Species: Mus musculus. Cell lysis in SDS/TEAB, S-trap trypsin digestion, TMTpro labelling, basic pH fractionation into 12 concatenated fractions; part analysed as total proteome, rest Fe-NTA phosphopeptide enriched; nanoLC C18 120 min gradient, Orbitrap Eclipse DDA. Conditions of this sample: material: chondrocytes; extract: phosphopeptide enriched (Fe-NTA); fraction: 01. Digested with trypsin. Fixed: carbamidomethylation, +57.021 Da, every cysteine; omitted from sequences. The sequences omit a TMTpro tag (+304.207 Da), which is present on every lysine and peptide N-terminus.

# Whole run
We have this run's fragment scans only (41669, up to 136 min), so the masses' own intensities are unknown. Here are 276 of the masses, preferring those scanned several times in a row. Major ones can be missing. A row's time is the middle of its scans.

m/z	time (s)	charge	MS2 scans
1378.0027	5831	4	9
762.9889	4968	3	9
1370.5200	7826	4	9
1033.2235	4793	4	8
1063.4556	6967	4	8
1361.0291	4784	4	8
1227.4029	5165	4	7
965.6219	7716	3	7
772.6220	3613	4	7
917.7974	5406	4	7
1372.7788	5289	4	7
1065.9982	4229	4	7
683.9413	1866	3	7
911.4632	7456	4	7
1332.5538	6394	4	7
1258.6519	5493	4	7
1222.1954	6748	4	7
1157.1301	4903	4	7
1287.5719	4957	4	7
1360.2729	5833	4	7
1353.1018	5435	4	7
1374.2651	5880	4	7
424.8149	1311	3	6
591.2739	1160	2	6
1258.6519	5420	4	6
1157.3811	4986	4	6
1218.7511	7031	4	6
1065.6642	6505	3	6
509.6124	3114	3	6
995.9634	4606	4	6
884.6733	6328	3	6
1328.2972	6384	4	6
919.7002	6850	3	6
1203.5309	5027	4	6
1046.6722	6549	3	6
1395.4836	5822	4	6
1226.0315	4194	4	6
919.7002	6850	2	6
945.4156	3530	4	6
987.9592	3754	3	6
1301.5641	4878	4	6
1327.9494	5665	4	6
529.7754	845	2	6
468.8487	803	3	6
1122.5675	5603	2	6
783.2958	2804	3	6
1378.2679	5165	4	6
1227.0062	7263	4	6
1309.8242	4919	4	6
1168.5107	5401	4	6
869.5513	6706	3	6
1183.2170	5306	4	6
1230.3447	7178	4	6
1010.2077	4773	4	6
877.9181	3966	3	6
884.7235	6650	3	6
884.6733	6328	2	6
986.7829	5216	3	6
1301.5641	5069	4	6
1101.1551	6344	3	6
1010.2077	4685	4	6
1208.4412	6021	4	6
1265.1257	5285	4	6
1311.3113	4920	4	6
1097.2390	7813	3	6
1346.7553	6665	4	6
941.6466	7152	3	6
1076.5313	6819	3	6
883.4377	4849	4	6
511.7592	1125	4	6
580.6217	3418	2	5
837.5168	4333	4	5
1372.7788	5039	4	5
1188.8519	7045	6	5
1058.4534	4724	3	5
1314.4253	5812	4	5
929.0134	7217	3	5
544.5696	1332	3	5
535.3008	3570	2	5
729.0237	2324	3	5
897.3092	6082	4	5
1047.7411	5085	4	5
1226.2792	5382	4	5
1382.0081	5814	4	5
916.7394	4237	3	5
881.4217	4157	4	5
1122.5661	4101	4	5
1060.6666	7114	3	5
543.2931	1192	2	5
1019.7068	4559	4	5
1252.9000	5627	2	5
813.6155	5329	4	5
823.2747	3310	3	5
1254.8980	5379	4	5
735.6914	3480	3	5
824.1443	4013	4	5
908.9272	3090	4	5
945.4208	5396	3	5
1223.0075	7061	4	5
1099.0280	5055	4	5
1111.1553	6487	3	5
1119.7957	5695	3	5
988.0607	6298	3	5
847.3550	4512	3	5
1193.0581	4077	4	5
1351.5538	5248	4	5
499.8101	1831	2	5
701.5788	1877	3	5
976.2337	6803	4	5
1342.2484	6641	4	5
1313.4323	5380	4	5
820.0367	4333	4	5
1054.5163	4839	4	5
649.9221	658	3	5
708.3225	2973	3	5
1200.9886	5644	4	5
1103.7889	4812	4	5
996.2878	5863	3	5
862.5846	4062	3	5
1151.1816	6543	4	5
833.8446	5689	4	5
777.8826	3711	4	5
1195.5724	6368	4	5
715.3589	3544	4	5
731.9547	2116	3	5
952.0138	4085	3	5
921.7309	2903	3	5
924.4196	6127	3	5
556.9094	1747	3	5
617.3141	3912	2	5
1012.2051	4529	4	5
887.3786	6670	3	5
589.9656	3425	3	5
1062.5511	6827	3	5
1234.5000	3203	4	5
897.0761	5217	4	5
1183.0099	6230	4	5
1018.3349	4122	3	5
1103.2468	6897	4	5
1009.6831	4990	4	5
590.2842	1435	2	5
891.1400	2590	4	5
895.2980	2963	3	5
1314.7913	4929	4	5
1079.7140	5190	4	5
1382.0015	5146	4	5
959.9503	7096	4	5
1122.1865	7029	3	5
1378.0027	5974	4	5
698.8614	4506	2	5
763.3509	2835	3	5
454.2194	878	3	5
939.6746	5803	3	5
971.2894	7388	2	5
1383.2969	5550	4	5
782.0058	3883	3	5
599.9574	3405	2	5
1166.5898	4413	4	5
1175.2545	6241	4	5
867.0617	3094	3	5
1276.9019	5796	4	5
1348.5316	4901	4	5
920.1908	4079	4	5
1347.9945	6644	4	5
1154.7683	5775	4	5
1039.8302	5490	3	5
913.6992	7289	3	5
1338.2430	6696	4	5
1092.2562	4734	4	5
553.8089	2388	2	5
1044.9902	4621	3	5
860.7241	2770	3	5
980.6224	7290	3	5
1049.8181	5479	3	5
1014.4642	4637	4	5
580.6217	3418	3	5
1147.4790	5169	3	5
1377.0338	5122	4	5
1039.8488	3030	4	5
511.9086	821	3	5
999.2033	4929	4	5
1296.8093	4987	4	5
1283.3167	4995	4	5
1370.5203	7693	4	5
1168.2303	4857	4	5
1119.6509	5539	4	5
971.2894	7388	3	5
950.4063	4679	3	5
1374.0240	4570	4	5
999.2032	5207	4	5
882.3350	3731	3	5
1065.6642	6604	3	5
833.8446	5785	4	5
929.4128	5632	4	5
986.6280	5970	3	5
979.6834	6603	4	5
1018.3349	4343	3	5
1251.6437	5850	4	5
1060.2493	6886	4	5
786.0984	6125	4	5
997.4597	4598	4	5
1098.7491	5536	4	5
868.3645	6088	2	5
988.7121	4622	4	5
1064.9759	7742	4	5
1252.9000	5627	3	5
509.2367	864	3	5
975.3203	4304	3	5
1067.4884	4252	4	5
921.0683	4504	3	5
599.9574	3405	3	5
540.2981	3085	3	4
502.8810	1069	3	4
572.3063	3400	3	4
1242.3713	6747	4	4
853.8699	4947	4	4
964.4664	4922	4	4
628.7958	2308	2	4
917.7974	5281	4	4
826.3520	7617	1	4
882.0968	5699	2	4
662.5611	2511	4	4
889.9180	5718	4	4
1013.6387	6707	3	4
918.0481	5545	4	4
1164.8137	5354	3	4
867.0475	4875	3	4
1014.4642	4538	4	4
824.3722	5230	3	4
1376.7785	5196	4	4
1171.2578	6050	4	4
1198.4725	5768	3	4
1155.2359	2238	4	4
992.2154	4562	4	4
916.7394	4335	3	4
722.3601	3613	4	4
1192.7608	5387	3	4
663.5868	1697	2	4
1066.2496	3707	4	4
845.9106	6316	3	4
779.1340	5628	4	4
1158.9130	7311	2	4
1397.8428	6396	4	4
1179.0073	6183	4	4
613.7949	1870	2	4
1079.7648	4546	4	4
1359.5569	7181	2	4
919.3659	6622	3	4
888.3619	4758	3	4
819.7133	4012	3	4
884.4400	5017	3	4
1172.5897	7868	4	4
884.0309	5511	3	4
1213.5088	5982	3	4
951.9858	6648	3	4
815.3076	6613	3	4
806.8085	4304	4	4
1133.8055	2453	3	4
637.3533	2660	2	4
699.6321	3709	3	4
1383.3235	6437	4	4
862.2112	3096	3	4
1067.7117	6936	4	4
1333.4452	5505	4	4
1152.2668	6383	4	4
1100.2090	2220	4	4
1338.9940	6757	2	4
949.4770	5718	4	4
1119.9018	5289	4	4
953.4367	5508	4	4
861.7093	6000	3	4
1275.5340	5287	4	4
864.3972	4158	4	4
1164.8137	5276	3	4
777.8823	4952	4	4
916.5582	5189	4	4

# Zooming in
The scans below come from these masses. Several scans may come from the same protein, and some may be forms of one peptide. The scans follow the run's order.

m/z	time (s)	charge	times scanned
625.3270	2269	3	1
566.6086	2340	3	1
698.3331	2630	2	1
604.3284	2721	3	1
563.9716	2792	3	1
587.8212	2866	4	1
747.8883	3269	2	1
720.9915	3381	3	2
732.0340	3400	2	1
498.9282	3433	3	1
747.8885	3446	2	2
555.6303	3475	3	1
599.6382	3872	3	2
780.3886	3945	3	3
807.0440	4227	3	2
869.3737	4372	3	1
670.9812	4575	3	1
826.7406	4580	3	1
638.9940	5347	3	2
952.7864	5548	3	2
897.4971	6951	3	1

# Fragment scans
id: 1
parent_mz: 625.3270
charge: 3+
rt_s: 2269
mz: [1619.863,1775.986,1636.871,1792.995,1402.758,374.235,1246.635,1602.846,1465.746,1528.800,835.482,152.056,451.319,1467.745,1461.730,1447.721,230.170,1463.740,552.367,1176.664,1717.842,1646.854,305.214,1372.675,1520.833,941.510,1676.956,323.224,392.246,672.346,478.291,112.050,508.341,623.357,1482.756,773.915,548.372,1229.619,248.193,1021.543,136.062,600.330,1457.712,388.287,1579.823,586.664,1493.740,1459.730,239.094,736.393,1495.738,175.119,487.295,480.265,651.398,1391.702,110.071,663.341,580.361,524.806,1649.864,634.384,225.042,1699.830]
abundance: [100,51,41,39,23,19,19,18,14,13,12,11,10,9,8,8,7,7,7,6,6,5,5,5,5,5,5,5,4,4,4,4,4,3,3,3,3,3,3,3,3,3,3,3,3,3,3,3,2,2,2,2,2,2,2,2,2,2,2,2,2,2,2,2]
Rank 1: S[Phospho]PEQGRPSAEK - 90%
Protein: Protein FAM117B (Fam117b, Q3U3E2)
Ion assignments: whole tag 305.214, y1 451.319, y6-H2O(2+) 487.295, y7(2+) 524.806, y2 580.361, b3-H3PO4 600.330, y3 651.398, b10-H3PO4(2+) 663.341, y5 835.482, b6-H3PO4 941.510, y8 1176.664, y10 1402.758

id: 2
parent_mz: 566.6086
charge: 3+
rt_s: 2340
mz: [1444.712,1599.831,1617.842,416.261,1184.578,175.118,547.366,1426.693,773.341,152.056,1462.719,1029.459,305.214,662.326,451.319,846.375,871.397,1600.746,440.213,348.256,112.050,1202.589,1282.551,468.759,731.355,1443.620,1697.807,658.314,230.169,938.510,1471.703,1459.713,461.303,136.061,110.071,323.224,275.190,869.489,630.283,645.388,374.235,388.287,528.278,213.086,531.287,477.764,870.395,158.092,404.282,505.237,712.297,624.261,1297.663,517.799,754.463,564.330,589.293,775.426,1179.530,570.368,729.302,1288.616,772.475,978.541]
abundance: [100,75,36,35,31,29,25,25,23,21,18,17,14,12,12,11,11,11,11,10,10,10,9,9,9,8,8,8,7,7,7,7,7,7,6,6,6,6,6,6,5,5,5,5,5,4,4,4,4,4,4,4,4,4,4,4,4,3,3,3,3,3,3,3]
Rank 1: VGHRDS[Phospho]MDLQR - 99%
Protein: Transient receptor potential cation channel subfamily M member 7 (Trpm7, Q923J1)
Ion assignments: imm. H 110.071, y1-NH3 158.092, y1 175.118, whole tag 305.214, b1 404.282, y3 416.261, b2 461.303, y4 531.287, a3 570.368, y5 662.326, y6-H3PO4 731.355, b4 754.463, y7-H3PO4 846.375, b5 869.489, b6-H3PO4 938.510, b8-H3PO4 1184.578, b8 1282.551, b9-H3PO4 1297.663, precursor 1697.807

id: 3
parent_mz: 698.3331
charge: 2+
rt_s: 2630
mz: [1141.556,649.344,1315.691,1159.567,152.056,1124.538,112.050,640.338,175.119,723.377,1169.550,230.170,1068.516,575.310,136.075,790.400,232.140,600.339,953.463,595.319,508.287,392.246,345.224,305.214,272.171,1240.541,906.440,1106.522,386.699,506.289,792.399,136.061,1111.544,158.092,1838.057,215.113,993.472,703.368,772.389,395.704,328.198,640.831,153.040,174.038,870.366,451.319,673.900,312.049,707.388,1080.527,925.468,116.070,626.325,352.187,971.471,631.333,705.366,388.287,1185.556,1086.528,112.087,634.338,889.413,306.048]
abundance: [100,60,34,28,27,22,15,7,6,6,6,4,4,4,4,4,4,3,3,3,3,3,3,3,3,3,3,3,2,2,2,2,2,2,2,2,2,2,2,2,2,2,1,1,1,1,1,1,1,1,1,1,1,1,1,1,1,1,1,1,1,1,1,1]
Rank 1: SNS[Phospho]QSYIGR - 99%
Protein: Serine/threonine-protein kinase D1 (Prkd1, Q62101)
Ion assignments: imm. R-NH3 112.087, imm. Y 136.075, y1-NH3 158.092, y1 175.119, y2-NH3 215.113, y2 232.140, whole tag 305.214, y3-NH3 328.198, y3 345.224, b1 392.246, b2 506.289, y4 508.287, b3-H3PO4 575.310, y5 595.319, precursor-H3PO4(2+) 649.344, b4-H3PO4 703.368, y6-H2O 705.366, y6 723.377, b5-H3PO4 790.400, y7-H3PO4 792.399, b5-H2O 870.366, y8-H3PO4 906.440, b6-H3PO4 953.463

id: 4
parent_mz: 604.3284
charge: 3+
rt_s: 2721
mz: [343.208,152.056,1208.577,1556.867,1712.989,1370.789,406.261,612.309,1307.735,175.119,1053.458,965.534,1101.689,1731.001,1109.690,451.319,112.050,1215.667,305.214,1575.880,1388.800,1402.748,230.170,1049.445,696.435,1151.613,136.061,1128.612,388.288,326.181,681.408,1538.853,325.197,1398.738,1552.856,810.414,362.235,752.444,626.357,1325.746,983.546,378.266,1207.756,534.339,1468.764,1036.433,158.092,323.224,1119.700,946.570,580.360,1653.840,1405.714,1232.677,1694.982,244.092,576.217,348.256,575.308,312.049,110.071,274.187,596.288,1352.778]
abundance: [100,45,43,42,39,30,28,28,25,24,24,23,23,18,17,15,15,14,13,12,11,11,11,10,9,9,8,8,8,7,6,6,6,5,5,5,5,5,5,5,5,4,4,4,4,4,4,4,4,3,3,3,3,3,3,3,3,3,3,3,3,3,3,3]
Rank 1: TPPKS[Phospho]PGDPAR - 90%
Protein: Tubulin polymerization-promoting protein (Tppp, Q7TQD2)
Ion assignments: y1-NH3 158.092, y1 175.119, whole tag 305.214, y3-H2O 325.197, y3-NH3 326.181, y3 343.208, a1 378.266, b1 406.261, y6 612.309, b10-NH3(2+) 810.414, b5-H3PO4 1101.689, y10-H3PO4 1307.735, b8-H3PO4 1370.789, y10 1405.714, b8 1468.764

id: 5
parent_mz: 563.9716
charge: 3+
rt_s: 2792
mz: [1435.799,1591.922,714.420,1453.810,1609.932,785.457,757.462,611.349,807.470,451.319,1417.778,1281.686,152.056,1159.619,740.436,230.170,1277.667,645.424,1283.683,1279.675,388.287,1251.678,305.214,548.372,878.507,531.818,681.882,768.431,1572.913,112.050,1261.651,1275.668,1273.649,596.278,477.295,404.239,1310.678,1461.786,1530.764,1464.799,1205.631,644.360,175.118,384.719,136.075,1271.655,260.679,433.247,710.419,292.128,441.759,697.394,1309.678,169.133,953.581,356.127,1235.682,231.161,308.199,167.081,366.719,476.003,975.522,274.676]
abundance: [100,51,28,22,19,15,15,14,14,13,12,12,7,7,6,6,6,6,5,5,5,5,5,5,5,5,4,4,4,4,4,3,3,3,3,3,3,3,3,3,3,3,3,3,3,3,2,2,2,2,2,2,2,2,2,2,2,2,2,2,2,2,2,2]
Rank 1: RSPS[Phospho]APVCK - 85% / RS[Phospho]PSAPVCK - 15%
These differ only in where the modification sits.
Protein: Protein FAM117B (Fam117b, Q3U3E2)
Ion assignments for the first candidate: b1(2+) 231.161, b2(2+) 274.676, whole tag 305.214, y4(2+) 404.239, b6-H3PO4(2+) 441.759, y1 451.319, y2 611.349, y3 710.419, b4-H3PO4 714.420, b5-H3PO4 785.457, y4 807.470, y5 878.507

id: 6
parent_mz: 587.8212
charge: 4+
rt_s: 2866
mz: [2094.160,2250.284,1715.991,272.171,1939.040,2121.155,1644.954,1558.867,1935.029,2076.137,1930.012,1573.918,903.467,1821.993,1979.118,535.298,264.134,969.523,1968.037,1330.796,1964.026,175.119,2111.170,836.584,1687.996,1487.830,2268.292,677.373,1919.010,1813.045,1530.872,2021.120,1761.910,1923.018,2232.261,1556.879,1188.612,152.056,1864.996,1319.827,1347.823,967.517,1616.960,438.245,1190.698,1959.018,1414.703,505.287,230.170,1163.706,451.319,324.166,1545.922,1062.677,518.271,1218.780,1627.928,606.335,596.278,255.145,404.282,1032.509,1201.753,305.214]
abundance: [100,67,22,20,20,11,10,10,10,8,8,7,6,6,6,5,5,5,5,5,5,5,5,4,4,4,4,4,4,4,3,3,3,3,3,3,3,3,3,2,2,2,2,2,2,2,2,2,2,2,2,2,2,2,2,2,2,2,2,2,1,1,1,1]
Rank 1: VKPEREPEAAPPS[Phospho]PR - 99%
Protein: DNA excision repair protein ERCC-5 (Ercc5, P35689)
Ion assignments: y1 175.119, y2-NH3 255.145, y2 272.171, whole tag 305.214, b1 404.282, y4-H3PO4 438.245, y5-H3PO4 535.298, y6-H3PO4 606.335, y7-H3PO4 677.373, b2 836.584, y9-H3PO4 903.467, y10-H3PO4 1032.509, b4 1062.677, y11-H3PO4 1188.612, b5-NH3 1201.753, b5 1218.780, a6 1319.827, b6-NH3 1330.796, b6 1347.823, y13-H3PO4 1414.703, a8 1545.922, b8-NH3 1556.879, b8 1573.918, a9 1616.960, b9-NH3 1627.928, b9 1644.954, a10 1687.996, b10 1715.991, b11 1813.045, b13-H3PO4 1979.118

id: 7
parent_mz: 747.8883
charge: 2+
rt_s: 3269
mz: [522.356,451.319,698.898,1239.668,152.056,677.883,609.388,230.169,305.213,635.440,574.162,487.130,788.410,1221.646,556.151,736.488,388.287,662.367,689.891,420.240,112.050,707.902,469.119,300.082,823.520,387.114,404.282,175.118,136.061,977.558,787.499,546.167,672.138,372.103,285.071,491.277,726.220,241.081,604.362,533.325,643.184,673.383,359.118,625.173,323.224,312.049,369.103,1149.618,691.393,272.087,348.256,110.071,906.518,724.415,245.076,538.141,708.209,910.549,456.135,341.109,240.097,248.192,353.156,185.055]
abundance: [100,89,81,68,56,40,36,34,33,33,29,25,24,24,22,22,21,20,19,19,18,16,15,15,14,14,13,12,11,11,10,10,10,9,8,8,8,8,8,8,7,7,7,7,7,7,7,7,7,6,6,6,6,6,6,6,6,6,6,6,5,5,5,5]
Rank 1: DALS[Phospho]DSAK - 99%
Protein: Golgb1 protein (Golgb1, B2RWW2)
Ion assignments: whole tag 305.213, b1 420.240, y1 451.319, b2 491.277, y2 522.356, b3 604.362, y3 609.388, b4-H3PO4 673.383, precursor-H3PO4(2+) 698.898, y4 724.415, b5-H3PO4 788.410, y6-H3PO4 906.518, y7-H3PO4 977.558

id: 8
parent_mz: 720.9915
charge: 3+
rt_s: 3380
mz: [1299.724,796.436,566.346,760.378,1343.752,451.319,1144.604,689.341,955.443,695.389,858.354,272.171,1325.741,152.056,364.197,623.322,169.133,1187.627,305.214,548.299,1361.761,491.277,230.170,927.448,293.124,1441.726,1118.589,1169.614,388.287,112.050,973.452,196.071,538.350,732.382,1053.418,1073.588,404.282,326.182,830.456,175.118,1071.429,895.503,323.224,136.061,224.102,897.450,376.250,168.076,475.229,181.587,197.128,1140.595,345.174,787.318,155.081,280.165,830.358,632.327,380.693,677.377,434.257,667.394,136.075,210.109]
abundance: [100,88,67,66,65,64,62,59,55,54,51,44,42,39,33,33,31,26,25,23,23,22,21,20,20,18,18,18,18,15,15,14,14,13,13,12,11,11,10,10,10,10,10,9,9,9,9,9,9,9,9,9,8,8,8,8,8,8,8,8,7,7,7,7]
Rank 1: ADS[Phospho]EASS[Phospho]GPVTEDK - 90% / ADS[Phospho]EAS[Phospho]SGPVTEDK - 10%
These differ only in where the modification sits.
Protein: SLIT-ROBO Rho GTPase-activating protein 1 (Srgap1, D3YZW1)
Ion assignments for the first candidate: whole tag 305.214, b1 376.250, y1 451.319, b2 491.277, y2 566.346, y3-H2O 677.377, b4-H3PO4 689.341, y3 695.389, b5-H3PO4 760.378, b4 787.318, y4 796.436, a5 830.358, b5 858.354, y5 895.503, b8-H3PO4 1071.429, y8-H3PO4 1118.589

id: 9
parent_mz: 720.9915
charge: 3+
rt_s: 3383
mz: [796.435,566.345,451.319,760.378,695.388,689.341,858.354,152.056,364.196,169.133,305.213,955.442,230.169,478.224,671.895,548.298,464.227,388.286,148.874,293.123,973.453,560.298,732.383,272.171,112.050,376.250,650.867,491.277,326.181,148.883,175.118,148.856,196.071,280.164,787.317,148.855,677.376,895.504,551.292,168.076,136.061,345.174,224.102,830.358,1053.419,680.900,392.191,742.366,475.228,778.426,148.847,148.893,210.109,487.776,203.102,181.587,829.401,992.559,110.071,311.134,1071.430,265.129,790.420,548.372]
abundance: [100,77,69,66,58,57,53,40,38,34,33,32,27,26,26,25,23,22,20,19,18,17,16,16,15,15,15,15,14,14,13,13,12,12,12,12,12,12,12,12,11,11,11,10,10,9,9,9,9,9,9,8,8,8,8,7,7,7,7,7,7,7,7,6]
Same precursor as scan 8 and at about the same time. The peaks in common include that scan's b2, b4, b5, y1, y2, y3, y4 and y5.
Rank 1: ADS[Phospho]EASS[Phospho]GPVTEDK - 80% / ADS[Phospho]EAS[Phospho]SGPVTEDK - 20%
These differ only in where the modification sits.
Protein: SLIT-ROBO Rho GTPase-activating protein 1 (Srgap1, D3YZW1)
Ion assignments for the first candidate: whole tag 305.213, b1 376.250, y1 451.319, y6-H2O(2+) 487.776, b2 491.277, b3-H3PO4 560.298, y2 566.345, y3-H2O 677.376, b4-H3PO4 689.341, y3 695.388, b5-H3PO4 760.378, y4-H2O 778.426, b4 787.317, y4 796.435, a5 830.358, b5 858.354, y5 895.504, y6 992.559, b8-H3PO4 1071.430

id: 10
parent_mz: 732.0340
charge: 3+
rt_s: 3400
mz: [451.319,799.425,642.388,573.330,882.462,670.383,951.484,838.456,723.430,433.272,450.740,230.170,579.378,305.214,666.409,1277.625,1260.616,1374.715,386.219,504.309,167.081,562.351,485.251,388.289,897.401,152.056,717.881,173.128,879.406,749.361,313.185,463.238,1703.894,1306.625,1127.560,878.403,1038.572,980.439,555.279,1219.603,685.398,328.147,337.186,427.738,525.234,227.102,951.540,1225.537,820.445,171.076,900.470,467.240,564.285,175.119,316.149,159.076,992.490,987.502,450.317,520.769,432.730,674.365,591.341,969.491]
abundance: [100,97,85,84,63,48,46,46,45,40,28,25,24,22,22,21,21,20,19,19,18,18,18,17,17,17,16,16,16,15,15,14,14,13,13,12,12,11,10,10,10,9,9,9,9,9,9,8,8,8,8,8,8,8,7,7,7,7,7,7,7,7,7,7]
Rank 1: QAS[Phospho]PETSASLDGSQK - 99%
Protein: Golgb1 protein (Golgb1, B2RWW2)
Ion assignments: int(SA) 159.076, int(PE) 227.102, whole tag 305.214, int(SLD) 316.149, int(PET) 328.147, b1 433.272, y1 451.319, b2 504.309, y2-NH3 562.351, b3-H3PO4 573.330, y2 579.378, y3 666.409, b4-H3PO4 670.383, y4 723.430, b5-H3PO4 799.425, y5-H2O 820.445, y5 838.456, b5 897.401, b6-H3PO4 900.470, y6 951.540, b6-H2O 980.439, b7-H3PO4 987.502, y7 1038.572, b9-H2O 1225.537

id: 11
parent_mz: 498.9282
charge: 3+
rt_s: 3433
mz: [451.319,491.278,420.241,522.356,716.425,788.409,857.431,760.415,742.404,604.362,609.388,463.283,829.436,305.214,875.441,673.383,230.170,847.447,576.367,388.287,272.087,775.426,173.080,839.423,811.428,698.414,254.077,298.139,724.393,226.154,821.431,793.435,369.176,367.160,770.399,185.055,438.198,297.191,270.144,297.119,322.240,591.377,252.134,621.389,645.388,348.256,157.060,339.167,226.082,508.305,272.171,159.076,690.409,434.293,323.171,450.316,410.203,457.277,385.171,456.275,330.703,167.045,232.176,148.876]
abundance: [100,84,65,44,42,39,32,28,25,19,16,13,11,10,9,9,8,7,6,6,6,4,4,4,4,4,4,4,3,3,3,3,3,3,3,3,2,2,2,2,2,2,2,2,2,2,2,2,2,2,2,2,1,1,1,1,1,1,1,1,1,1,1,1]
The same neutral mass as scan 7, in a different charge state, but 3 min later. Recurring here: that scan's b1, b2, b3, y1, y2 and y3.
Rank 1: DALS[Phospho]DSAK - 99%
Protein: Golgb1 protein (Golgb1, B2RWW2)
Ion assignments: int(SA) 159.076, whole tag 305.214, b1 420.241, y1-NH3 434.293, y1 451.319, a2 463.283, b2 491.278, y2 522.356, a3 576.367, y3-H2O 591.377, b3 604.362, y3 609.388, b4-H3PO4 673.383, b5-H3PO4 788.409, y5-H3PO4 793.435, b6-H3PO4 875.441

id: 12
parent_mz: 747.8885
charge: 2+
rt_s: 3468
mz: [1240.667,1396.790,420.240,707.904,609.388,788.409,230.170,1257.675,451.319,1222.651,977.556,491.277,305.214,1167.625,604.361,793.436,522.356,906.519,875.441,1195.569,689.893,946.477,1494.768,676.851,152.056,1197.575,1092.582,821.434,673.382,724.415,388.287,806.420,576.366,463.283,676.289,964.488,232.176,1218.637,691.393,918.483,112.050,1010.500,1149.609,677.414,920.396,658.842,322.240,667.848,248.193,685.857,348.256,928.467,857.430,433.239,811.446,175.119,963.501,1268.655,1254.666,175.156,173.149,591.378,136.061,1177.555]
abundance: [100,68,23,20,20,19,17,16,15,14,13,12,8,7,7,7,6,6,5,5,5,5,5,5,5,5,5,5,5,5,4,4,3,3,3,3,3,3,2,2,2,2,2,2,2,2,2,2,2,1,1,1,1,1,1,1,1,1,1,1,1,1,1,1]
Same neutral mass as scan 11, in a different charge state. Shared peaks include scan 11's b1, b2, b3, y1, y2 and y3.
Rank 1: DALS[Phospho]DSAK - 95%
Protein: Golgb1 protein (Golgb1, B2RWW2)
Ion assignments: whole tag 305.214, b1 420.240, y1 451.319, a2 463.283, b2 491.277, y2 522.356, a3 576.366, y3-H2O 591.378, b3 604.361, y3 609.388, b4-H3PO4 673.382, y4 724.415, b5-H3PO4 788.409, y5-H3PO4 793.436, b6-H3PO4 875.441, y6-H3PO4 906.519, b7-H3PO4 946.477, y7-H3PO4 977.556, precursor 1494.768

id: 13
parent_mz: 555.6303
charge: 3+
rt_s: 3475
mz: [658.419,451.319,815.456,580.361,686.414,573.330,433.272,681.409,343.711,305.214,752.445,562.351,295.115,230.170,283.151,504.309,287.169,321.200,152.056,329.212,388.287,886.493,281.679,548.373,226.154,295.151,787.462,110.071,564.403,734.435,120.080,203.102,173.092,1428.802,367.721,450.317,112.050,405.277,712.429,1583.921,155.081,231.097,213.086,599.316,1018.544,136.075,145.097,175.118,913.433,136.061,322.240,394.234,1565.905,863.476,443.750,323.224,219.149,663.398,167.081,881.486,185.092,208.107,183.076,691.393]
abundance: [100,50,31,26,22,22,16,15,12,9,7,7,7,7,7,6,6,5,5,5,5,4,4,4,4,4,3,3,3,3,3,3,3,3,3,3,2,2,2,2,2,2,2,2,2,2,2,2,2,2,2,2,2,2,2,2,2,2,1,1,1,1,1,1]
Rank 1: QAS[Phospho]LEATEK - 99%
Protein: Golgb1 protein (Golgb1, B2RWW2)
Ion assignments: int(AT-CO) 145.097, int(AT-H2O) 155.081, int(AT) 173.092, int(TE-CO) 203.102, int(TE-H2O) 213.086, int(TE) 231.097, y2-H2O(2+) 281.679, whole tag 305.214, y4-H2O(2+) 367.721, a1 405.277, b1 433.272, y1 451.319, b2 504.309, y2-H2O 562.351, b3-H3PO4 573.330, y2 580.361, y3-H2O 663.398, y3 681.409, b4-H3PO4 686.414, y4-H2O 734.435, y4 752.445, b5-H3PO4 815.456, y5-H2O 863.476, y5 881.486, b6-H3PO4 886.493, b5 913.433

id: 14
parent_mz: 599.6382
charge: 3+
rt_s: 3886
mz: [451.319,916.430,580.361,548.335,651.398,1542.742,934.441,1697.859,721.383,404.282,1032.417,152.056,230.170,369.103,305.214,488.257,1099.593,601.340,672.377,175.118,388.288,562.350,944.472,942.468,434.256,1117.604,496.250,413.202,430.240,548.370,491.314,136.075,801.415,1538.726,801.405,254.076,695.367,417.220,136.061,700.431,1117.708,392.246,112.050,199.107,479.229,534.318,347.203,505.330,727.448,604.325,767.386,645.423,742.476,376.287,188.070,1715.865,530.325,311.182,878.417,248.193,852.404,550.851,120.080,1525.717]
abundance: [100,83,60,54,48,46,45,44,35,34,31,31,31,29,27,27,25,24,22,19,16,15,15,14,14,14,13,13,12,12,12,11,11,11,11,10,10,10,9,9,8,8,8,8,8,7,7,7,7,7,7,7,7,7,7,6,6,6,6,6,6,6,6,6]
Rank 1: VSGSS[Phospho]DDLAEK picked at isotope +1 - 70% / VSGS[Phospho]SDDLAEK picked at isotope +1 - 25%
These differ only in where the modification sits.
Protein: DNA excision repair protein ERCC-5 (Ercc5, P35689)
Ion assignments for the first candidate: whole tag 305.214, a1 376.287, b1 404.282, y1 451.319, b2 491.314, b3-H2O 530.325, b3 548.335, y2-H2O 562.350, y2 580.361, y3 651.398, b7-H3PO4 934.441, b7 1032.417

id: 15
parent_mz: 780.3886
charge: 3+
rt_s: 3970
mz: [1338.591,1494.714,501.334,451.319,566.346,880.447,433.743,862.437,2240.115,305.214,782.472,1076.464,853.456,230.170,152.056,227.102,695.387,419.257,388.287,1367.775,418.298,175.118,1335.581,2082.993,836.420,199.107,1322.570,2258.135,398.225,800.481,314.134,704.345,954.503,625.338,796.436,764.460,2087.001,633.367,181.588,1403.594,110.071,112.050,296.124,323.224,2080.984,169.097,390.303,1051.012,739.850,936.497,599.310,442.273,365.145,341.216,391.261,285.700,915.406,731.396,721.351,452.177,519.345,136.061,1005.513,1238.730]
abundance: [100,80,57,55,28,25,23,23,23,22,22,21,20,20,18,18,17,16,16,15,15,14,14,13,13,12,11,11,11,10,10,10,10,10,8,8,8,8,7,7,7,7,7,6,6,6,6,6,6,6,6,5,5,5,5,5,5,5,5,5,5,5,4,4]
Rank 1: LT[Phospho]PTTPESSSTGTEDK - 80% / LTPTT[Phospho]PESSSTGTEDK - 10% / LTPT[Phospho]TPESSSTGTEDK - 5%
These differ only in where the modification sits.
Protein: Sequestosome-1 (Sqstm1, Q64337)
Ion assignments for the first candidate: int(PES-H2O) 296.124, whole tag 305.214, int(PES) 314.134, a1 390.303, b1 418.298, y1 451.319, b2-H3PO4 501.334, y2 566.346, b2 599.310, y3 695.387, y11(2+) 721.351, y4 796.436, b5-H3PO4 800.481, y5 853.456, b5-H2O 880.447, y6-H2O 936.497, y6 954.503

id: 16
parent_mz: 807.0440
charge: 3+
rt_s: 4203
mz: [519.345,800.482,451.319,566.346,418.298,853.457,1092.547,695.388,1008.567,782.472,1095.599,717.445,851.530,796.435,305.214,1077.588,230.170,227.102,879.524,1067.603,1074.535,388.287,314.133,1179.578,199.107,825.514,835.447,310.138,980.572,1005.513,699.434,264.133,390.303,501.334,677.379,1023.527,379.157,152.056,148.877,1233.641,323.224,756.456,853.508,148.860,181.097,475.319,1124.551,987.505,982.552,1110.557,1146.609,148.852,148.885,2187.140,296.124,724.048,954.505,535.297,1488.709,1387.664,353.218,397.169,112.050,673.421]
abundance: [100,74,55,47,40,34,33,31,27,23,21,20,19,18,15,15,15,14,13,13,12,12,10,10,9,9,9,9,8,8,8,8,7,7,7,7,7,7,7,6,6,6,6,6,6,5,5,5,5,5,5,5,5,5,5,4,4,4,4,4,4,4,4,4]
Rank 1: LTPTT[Phospho]PESSS[Phospho]TGTEDK - 60% / LTPTT[Phospho]PESS[Phospho]STGTEDK - 25% / LTPTT[Phospho]PES[Phospho]SSTGTEDK - 10%
These differ only in where the modification sits.
Protein: Sequestosome-1 (Sqstm1, Q64337)
Ion assignments for the first candidate: int(TP-H2O) 181.097, int(TP) 199.107, int(PE) 227.102, int(PES-H2O) 296.124, whole tag 305.214, int(PES) 314.133, a1 390.303, b1 418.298, y1 451.319, b2-H2O 501.334, b2 519.345, y2 566.346, y3-H2O 677.379, y3 695.388, b4-H2O 699.434, b4 717.445, y4 796.435, b5-H3PO4 800.482, y5-H2O 835.447, y5 853.457, y6 954.505, y7-H3PO4 1023.527, y8-H3PO4 1110.557, b7 1124.551

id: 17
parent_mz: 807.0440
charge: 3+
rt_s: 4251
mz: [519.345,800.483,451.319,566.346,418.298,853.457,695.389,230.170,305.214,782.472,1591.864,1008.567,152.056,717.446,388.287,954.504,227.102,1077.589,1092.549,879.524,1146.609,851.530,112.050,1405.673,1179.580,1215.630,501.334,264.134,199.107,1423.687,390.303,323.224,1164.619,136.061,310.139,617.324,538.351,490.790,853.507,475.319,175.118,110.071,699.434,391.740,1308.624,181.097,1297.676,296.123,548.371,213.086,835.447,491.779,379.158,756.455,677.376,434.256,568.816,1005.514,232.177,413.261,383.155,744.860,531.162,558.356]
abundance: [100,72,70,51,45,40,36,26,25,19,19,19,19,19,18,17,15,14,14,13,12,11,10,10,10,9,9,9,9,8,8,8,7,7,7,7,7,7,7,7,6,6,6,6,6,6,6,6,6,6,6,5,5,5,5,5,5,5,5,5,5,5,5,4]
Rank 1: LTPTT[Phospho]PES[Phospho]SSTGTEDK - 45% / LTPTT[Phospho]PESS[Phospho]STGTEDK - 30% / LTPTT[Phospho]PESSS[Phospho]TGTEDK - 20%
These differ only in where the modification sits.
Protein: Sequestosome-1 (Sqstm1, Q64337)
Ion assignments for the first candidate: int(TP-H2O) 181.097, int(TP) 199.107, int(PE) 227.102, whole tag 305.214, a1 390.303, b1 418.298, y1 451.319, b2-H2O 501.334, b2 519.345, y2 566.346, y3-H2O 677.376, y3 695.389, b4-H2O 699.434, b4 717.446, b5-H3PO4 800.483, y5-H2O 835.447, y5 853.457, y6 954.504, y11-H3PO4 1423.687

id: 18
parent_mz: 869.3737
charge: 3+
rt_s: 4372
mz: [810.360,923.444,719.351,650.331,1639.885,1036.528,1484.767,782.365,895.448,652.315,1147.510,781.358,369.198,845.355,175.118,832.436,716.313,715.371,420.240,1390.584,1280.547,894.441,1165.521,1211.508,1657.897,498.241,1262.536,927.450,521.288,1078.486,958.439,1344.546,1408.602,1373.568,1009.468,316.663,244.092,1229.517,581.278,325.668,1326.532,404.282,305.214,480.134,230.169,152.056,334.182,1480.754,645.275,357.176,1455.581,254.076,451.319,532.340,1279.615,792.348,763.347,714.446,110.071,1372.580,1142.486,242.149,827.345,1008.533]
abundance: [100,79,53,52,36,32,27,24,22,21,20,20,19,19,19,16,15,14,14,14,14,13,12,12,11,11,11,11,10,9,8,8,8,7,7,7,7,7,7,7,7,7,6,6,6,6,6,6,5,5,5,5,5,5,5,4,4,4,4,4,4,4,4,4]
Rank 1: DTECLLQDSS[Phospho]DIEAM[Oxidation]EGHR - 80% / DTECLLQDS[Phospho]SDIEAM[Oxidation]EGHR - 20%
These differ only in where the modification sits.
Protein: DNA excision repair protein ERCC-5 (Ercc5, P35689)
Ion assignments for the first candidate: imm. H 110.071, y1 175.118, int(LQ) 242.149, int(QD) 244.092, whole tag 305.214, int(LQD) 357.176, y3 369.198, b1 420.240, y4 498.241, b2 521.288, y5-CH4SO 581.278, y5 645.275, b3 650.331, y6-CH4SO 652.315, y6 716.313, y7-CH4SO 781.358, a4 782.365, b4-H2O 792.348, b4 810.360, y7-H2O 827.345, y7 845.355, y8-CH4SO 894.441, a5 895.448, b5 923.444, y8 958.439, a6 1008.533, y9-CH4SO 1009.468, b6 1036.528, y10-H3PO4 1142.486, y11-H3PO4 1229.517, b8 1279.615, y12-H3PO4 1344.546

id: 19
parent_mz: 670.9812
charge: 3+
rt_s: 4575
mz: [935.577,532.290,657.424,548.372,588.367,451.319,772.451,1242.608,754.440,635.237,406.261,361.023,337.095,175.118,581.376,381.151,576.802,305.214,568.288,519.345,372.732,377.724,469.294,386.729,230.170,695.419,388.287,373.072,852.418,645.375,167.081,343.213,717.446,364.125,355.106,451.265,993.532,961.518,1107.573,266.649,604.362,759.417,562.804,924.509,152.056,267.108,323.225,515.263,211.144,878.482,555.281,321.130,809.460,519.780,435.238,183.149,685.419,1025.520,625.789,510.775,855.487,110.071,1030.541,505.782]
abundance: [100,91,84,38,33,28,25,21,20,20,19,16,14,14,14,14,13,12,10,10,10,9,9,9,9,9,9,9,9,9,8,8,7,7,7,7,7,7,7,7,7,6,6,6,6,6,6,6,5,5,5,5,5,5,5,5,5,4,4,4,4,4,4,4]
Rank 1: TIS[Phospho]PSTS[Phospho]NNIPLM[Oxidation]R - 75% / TIS[Phospho]PST[Phospho]SNNIPLM[Oxidation]R - 25%
These differ only in where the modification sits.
Protein: Serine/threonine-protein kinase D1 (Prkd1, Q62101) (or a close relative)
Ion assignments for the first candidate: y1 175.118, y4(2+) 266.649, whole tag 305.214, b1 406.261, y3 435.238, y4-NH3 515.263, b2 519.345, y4 532.290, y5-CH4SO 581.376, b3-H3PO4 588.367, y5 645.375, b4-H3PO4 685.419, y6-CH4SO 695.419, y6 759.417, b5-H3PO4 772.451, y7-CH4SO 809.460, b5-H2O 852.418

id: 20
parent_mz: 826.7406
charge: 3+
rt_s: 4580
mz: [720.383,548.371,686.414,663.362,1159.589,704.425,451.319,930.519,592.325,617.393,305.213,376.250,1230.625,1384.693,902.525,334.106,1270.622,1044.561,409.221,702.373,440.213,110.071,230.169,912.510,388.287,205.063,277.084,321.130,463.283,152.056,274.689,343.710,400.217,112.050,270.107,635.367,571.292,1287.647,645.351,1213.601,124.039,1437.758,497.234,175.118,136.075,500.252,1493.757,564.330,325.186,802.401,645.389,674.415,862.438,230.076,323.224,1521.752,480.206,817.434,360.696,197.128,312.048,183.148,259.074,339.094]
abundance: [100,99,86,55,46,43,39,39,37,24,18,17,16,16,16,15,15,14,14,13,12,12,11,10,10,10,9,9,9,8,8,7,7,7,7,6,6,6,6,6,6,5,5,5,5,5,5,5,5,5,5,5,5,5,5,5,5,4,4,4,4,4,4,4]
Rank 1: ASEAGPLNDAGM[Oxidation]ELSS[Phospho]PK - 95%
Protein: Golgb1 protein (Golgb1, B2RWW2)
Ion assignments: int(GM[Oxidation]) 205.063, int(ND) 230.076, int(M[Oxidation]E-H2O) 259.074, y2(2+) 274.689, int(M[Oxidation]E) 277.084, whole tag 305.213, int(PLN) 325.186, int(GM[Oxidation]E) 334.106, b1 376.250, int(PLND) 440.213, y1 451.319, b2 463.283, y2 548.371, a3 564.330, b3 592.325, y3-H3PO4 617.393, a4 635.367, b4-H2O 645.351, b4 663.362, b5-H2O 702.373, y4-H3PO4 704.425, b5 720.383, y4 802.401, b6 817.434, a7 902.525, b7-H2O 912.510, b7 930.519, b8 1044.561, b9 1159.589, b10-NH3 1213.601, b10 1230.625, b11-NH3 1270.622, b11 1287.647

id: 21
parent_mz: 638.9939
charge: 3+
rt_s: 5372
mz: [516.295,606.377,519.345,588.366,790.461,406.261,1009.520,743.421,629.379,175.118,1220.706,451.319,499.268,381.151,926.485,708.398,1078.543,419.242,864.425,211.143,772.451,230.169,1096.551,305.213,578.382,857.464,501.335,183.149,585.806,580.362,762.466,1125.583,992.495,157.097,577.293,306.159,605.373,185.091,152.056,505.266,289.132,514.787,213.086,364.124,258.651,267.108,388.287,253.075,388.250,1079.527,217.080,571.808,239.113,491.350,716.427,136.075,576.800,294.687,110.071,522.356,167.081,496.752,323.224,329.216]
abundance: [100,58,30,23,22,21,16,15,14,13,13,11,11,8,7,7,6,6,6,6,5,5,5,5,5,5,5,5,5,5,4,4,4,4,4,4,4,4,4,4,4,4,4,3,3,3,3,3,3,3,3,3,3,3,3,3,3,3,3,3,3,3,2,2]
Rank 1: TISPSTS[Phospho]NNIPLMR - 90%
Protein: Serine/threonine-protein kinase D1 (Prkd1, Q62101) (or a close relative)
Ion assignments: int(SP-CO) 157.097, int(SP-H2O) 167.081, y1 175.118, int(IP-CO) 183.149, int(SP) 185.091, int(IP) 211.143, y4(2+) 258.651, y2-NH3 289.132, whole tag 305.213, y2 306.159, b1 406.261, y3 419.242, a2 491.350, y4-NH3 499.268, b2-H2O 501.335, y4 516.295, b2 519.345, a3 578.382, b3-H2O 588.366, b3 606.377, y5 629.379, y6 743.421, a5 762.466, b5-H2O 772.451, b5 790.461, y7 857.464, y8-H3PO4 926.485

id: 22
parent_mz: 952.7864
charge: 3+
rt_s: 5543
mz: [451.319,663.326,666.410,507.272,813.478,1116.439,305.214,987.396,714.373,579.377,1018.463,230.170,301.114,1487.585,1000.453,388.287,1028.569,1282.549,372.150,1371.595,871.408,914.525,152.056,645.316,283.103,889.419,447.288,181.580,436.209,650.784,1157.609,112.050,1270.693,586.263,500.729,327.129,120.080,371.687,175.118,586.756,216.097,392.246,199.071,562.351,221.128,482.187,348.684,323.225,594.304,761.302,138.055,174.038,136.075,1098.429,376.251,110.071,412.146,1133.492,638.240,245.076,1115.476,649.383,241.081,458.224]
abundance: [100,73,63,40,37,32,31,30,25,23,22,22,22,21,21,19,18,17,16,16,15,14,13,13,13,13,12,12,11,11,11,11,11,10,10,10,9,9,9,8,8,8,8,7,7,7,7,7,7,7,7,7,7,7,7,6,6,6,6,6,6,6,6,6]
Rank 1: SDSS[Phospho]PEEN[Deamidated]GQAVLENTFSQK - 90%
Protein: Golgb1 protein (Golgb1, B2RWW2)
Ion assignments: imm. F 120.080, int(NT) 216.097, int(EN[Deamidated]) 245.076, int(N[Deamidated]GQ) 301.114, whole tag 305.214, int(N[Deamidated]GQA) 372.150, b1 392.246, y1 451.319, int(LENT) 458.224, b2 507.272, y2-NH3 562.351, y2 579.377, b3 594.304, y3-NH3 649.383, b4-H3PO4 663.326, y3 666.410, b4 761.302, y4 813.478, b6-H3PO4 889.419, y5 914.525, b6 987.396, b7-H3PO4 1018.463, y6 1028.569, b7-H2O 1098.429, b7 1116.439, b8-H3PO4 1133.492, y7 1157.609, y8 1270.693, b11 1487.585

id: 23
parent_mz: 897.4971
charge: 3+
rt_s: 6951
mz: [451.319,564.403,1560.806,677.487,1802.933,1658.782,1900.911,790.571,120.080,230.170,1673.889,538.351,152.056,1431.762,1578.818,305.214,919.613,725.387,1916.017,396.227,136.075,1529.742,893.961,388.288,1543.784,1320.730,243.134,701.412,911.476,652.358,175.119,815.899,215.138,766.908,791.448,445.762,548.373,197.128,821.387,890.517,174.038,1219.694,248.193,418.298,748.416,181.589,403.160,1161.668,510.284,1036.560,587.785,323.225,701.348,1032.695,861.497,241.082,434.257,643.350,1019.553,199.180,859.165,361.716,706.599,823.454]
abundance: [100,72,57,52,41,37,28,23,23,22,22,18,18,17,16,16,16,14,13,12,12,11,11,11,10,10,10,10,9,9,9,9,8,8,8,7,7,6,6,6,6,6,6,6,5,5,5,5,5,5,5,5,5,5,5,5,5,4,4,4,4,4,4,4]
Rank 1: FRNS[Phospho]VEGLNQEIEIIIK - 99%
Protein: Protein FAM117B (Fam117b, Q3U3E2)
Ion assignments: imm. F 120.080, int(EI-CO) 215.138, int(EI) 243.134, whole tag 305.214, b3(2+) 361.716, b4-H3PO4(2+) 396.227, b5-H3PO4(2+) 445.762, y1 451.319, b6-H3PO4(2+) 510.284, y2 564.403, b7(2+) 587.785, b9-H3PO4(2+) 652.358, y3 677.487, b9(2+) 701.348, y4 790.571, b4-H3PO4 791.448, b11-NH3(2+) 821.387, b5-H3PO4 890.517, y5 919.613, b6-H3PO4 1019.553, y6 1032.695, b10-H3PO4 1431.762, b10 1529.742, b11-H3PO4 1560.806, b11 1658.782, b12-H3PO4 1673.889, b13-H3PO4 1802.933, b13 1900.911, b14-H3PO4 1916.017

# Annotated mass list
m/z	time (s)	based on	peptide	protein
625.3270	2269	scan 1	S[Phospho]PEQGRPSAEK	Fam117b
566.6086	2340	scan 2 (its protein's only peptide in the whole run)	VGHRDS[Phospho]MDLQR	Trpm7 (rests on one peptide)
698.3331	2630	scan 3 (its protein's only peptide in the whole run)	SNS[Phospho]QSYIGR	Prkd1 (rests on one peptide)
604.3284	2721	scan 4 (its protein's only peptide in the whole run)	TPPKS[Phospho]PGDPAR	Tppp (rests on one peptide)
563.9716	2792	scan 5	RSPS[Phospho]APVCK (site uncertain)	Fam117b
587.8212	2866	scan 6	VKPEREPEAAPPS[Phospho]PR	Ercc5
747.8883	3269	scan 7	DALS[Phospho]DSAK	Golgb1
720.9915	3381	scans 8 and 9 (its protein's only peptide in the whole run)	ADS[Phospho]EASS[Phospho]GPVTEDK (site uncertain)	Srgap1 (rests on one peptide)
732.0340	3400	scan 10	QAS[Phospho]PETSASLDGSQK	Golgb1
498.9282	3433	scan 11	DALS[Phospho]DSAK	Golgb1
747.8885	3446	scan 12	DALS[Phospho]DSAK	Golgb1
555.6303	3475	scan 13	QAS[Phospho]LEATEK	Golgb1
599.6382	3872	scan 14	VSGSS[Phospho]DDLAEK picked at isotope +1 (site uncertain)	Ercc5
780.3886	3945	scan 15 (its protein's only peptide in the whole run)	LT[Phospho]PTTPESSSTGTEDK (site uncertain)	Sqstm1 (rests on one peptide)
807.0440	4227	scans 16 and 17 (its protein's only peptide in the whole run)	LTPTT[Phospho]PESSS[Phospho]TGTEDK (site uncertain)	Sqstm1 (rests on one peptide)
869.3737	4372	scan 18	DTECLLQDSS[Phospho]DIEAM[Oxidation]EGHR (site uncertain)	Ercc5
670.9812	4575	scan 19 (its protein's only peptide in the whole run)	TIS[Phospho]PSTS[Phospho]NNIPLM[Oxidation]R (site uncertain)	Prkd1 (or a close relative) (rests on one peptide)
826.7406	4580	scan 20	ASEAGPLNDAGM[Oxidation]ELSS[Phospho]PK	Golgb1
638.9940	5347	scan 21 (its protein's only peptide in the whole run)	TISPSTS[Phospho]NNIPLMR	Prkd1 (or a close relative) (rests on one peptide)
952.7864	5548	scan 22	SDSS[Phospho]PEEN[Deamidated]GQAVLENTFSQK	Golgb1
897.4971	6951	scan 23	FRNS[Phospho]VEGLNQEIEIIIK	Fam117b

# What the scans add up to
- Scans 1, 5 and 23: 3 peptides of Protein FAM117B (Fam117b, Q3U3E2). These scans cover residues 176-195 and 337-353 of its 584 residues.
- Scans 3, 19 and 21: 2 peptides of Serine/threonine-protein kinase D1 (Prkd1, Q62101). These scans cover residues 253-261 and 401-414 of its 918 residues. 1 of the peptides could also come from a close relative.
- Scans 6, 14 and 18: 3 peptides of DNA excision repair protein ERCC-5 (Ercc5, P35689). These scans cover residues 329-343, 403-413 and 696-714 of its 1170 residues.
- Scans 7, 10, 11, 12, 13, 20 and 22: 5 peptides of Golgb1 protein (Golgb1, B2RWW2). These scans cover residues 546-565, 649-666, 1758-1766, 1789-1796 and 2987-3001 of its 3238 residues.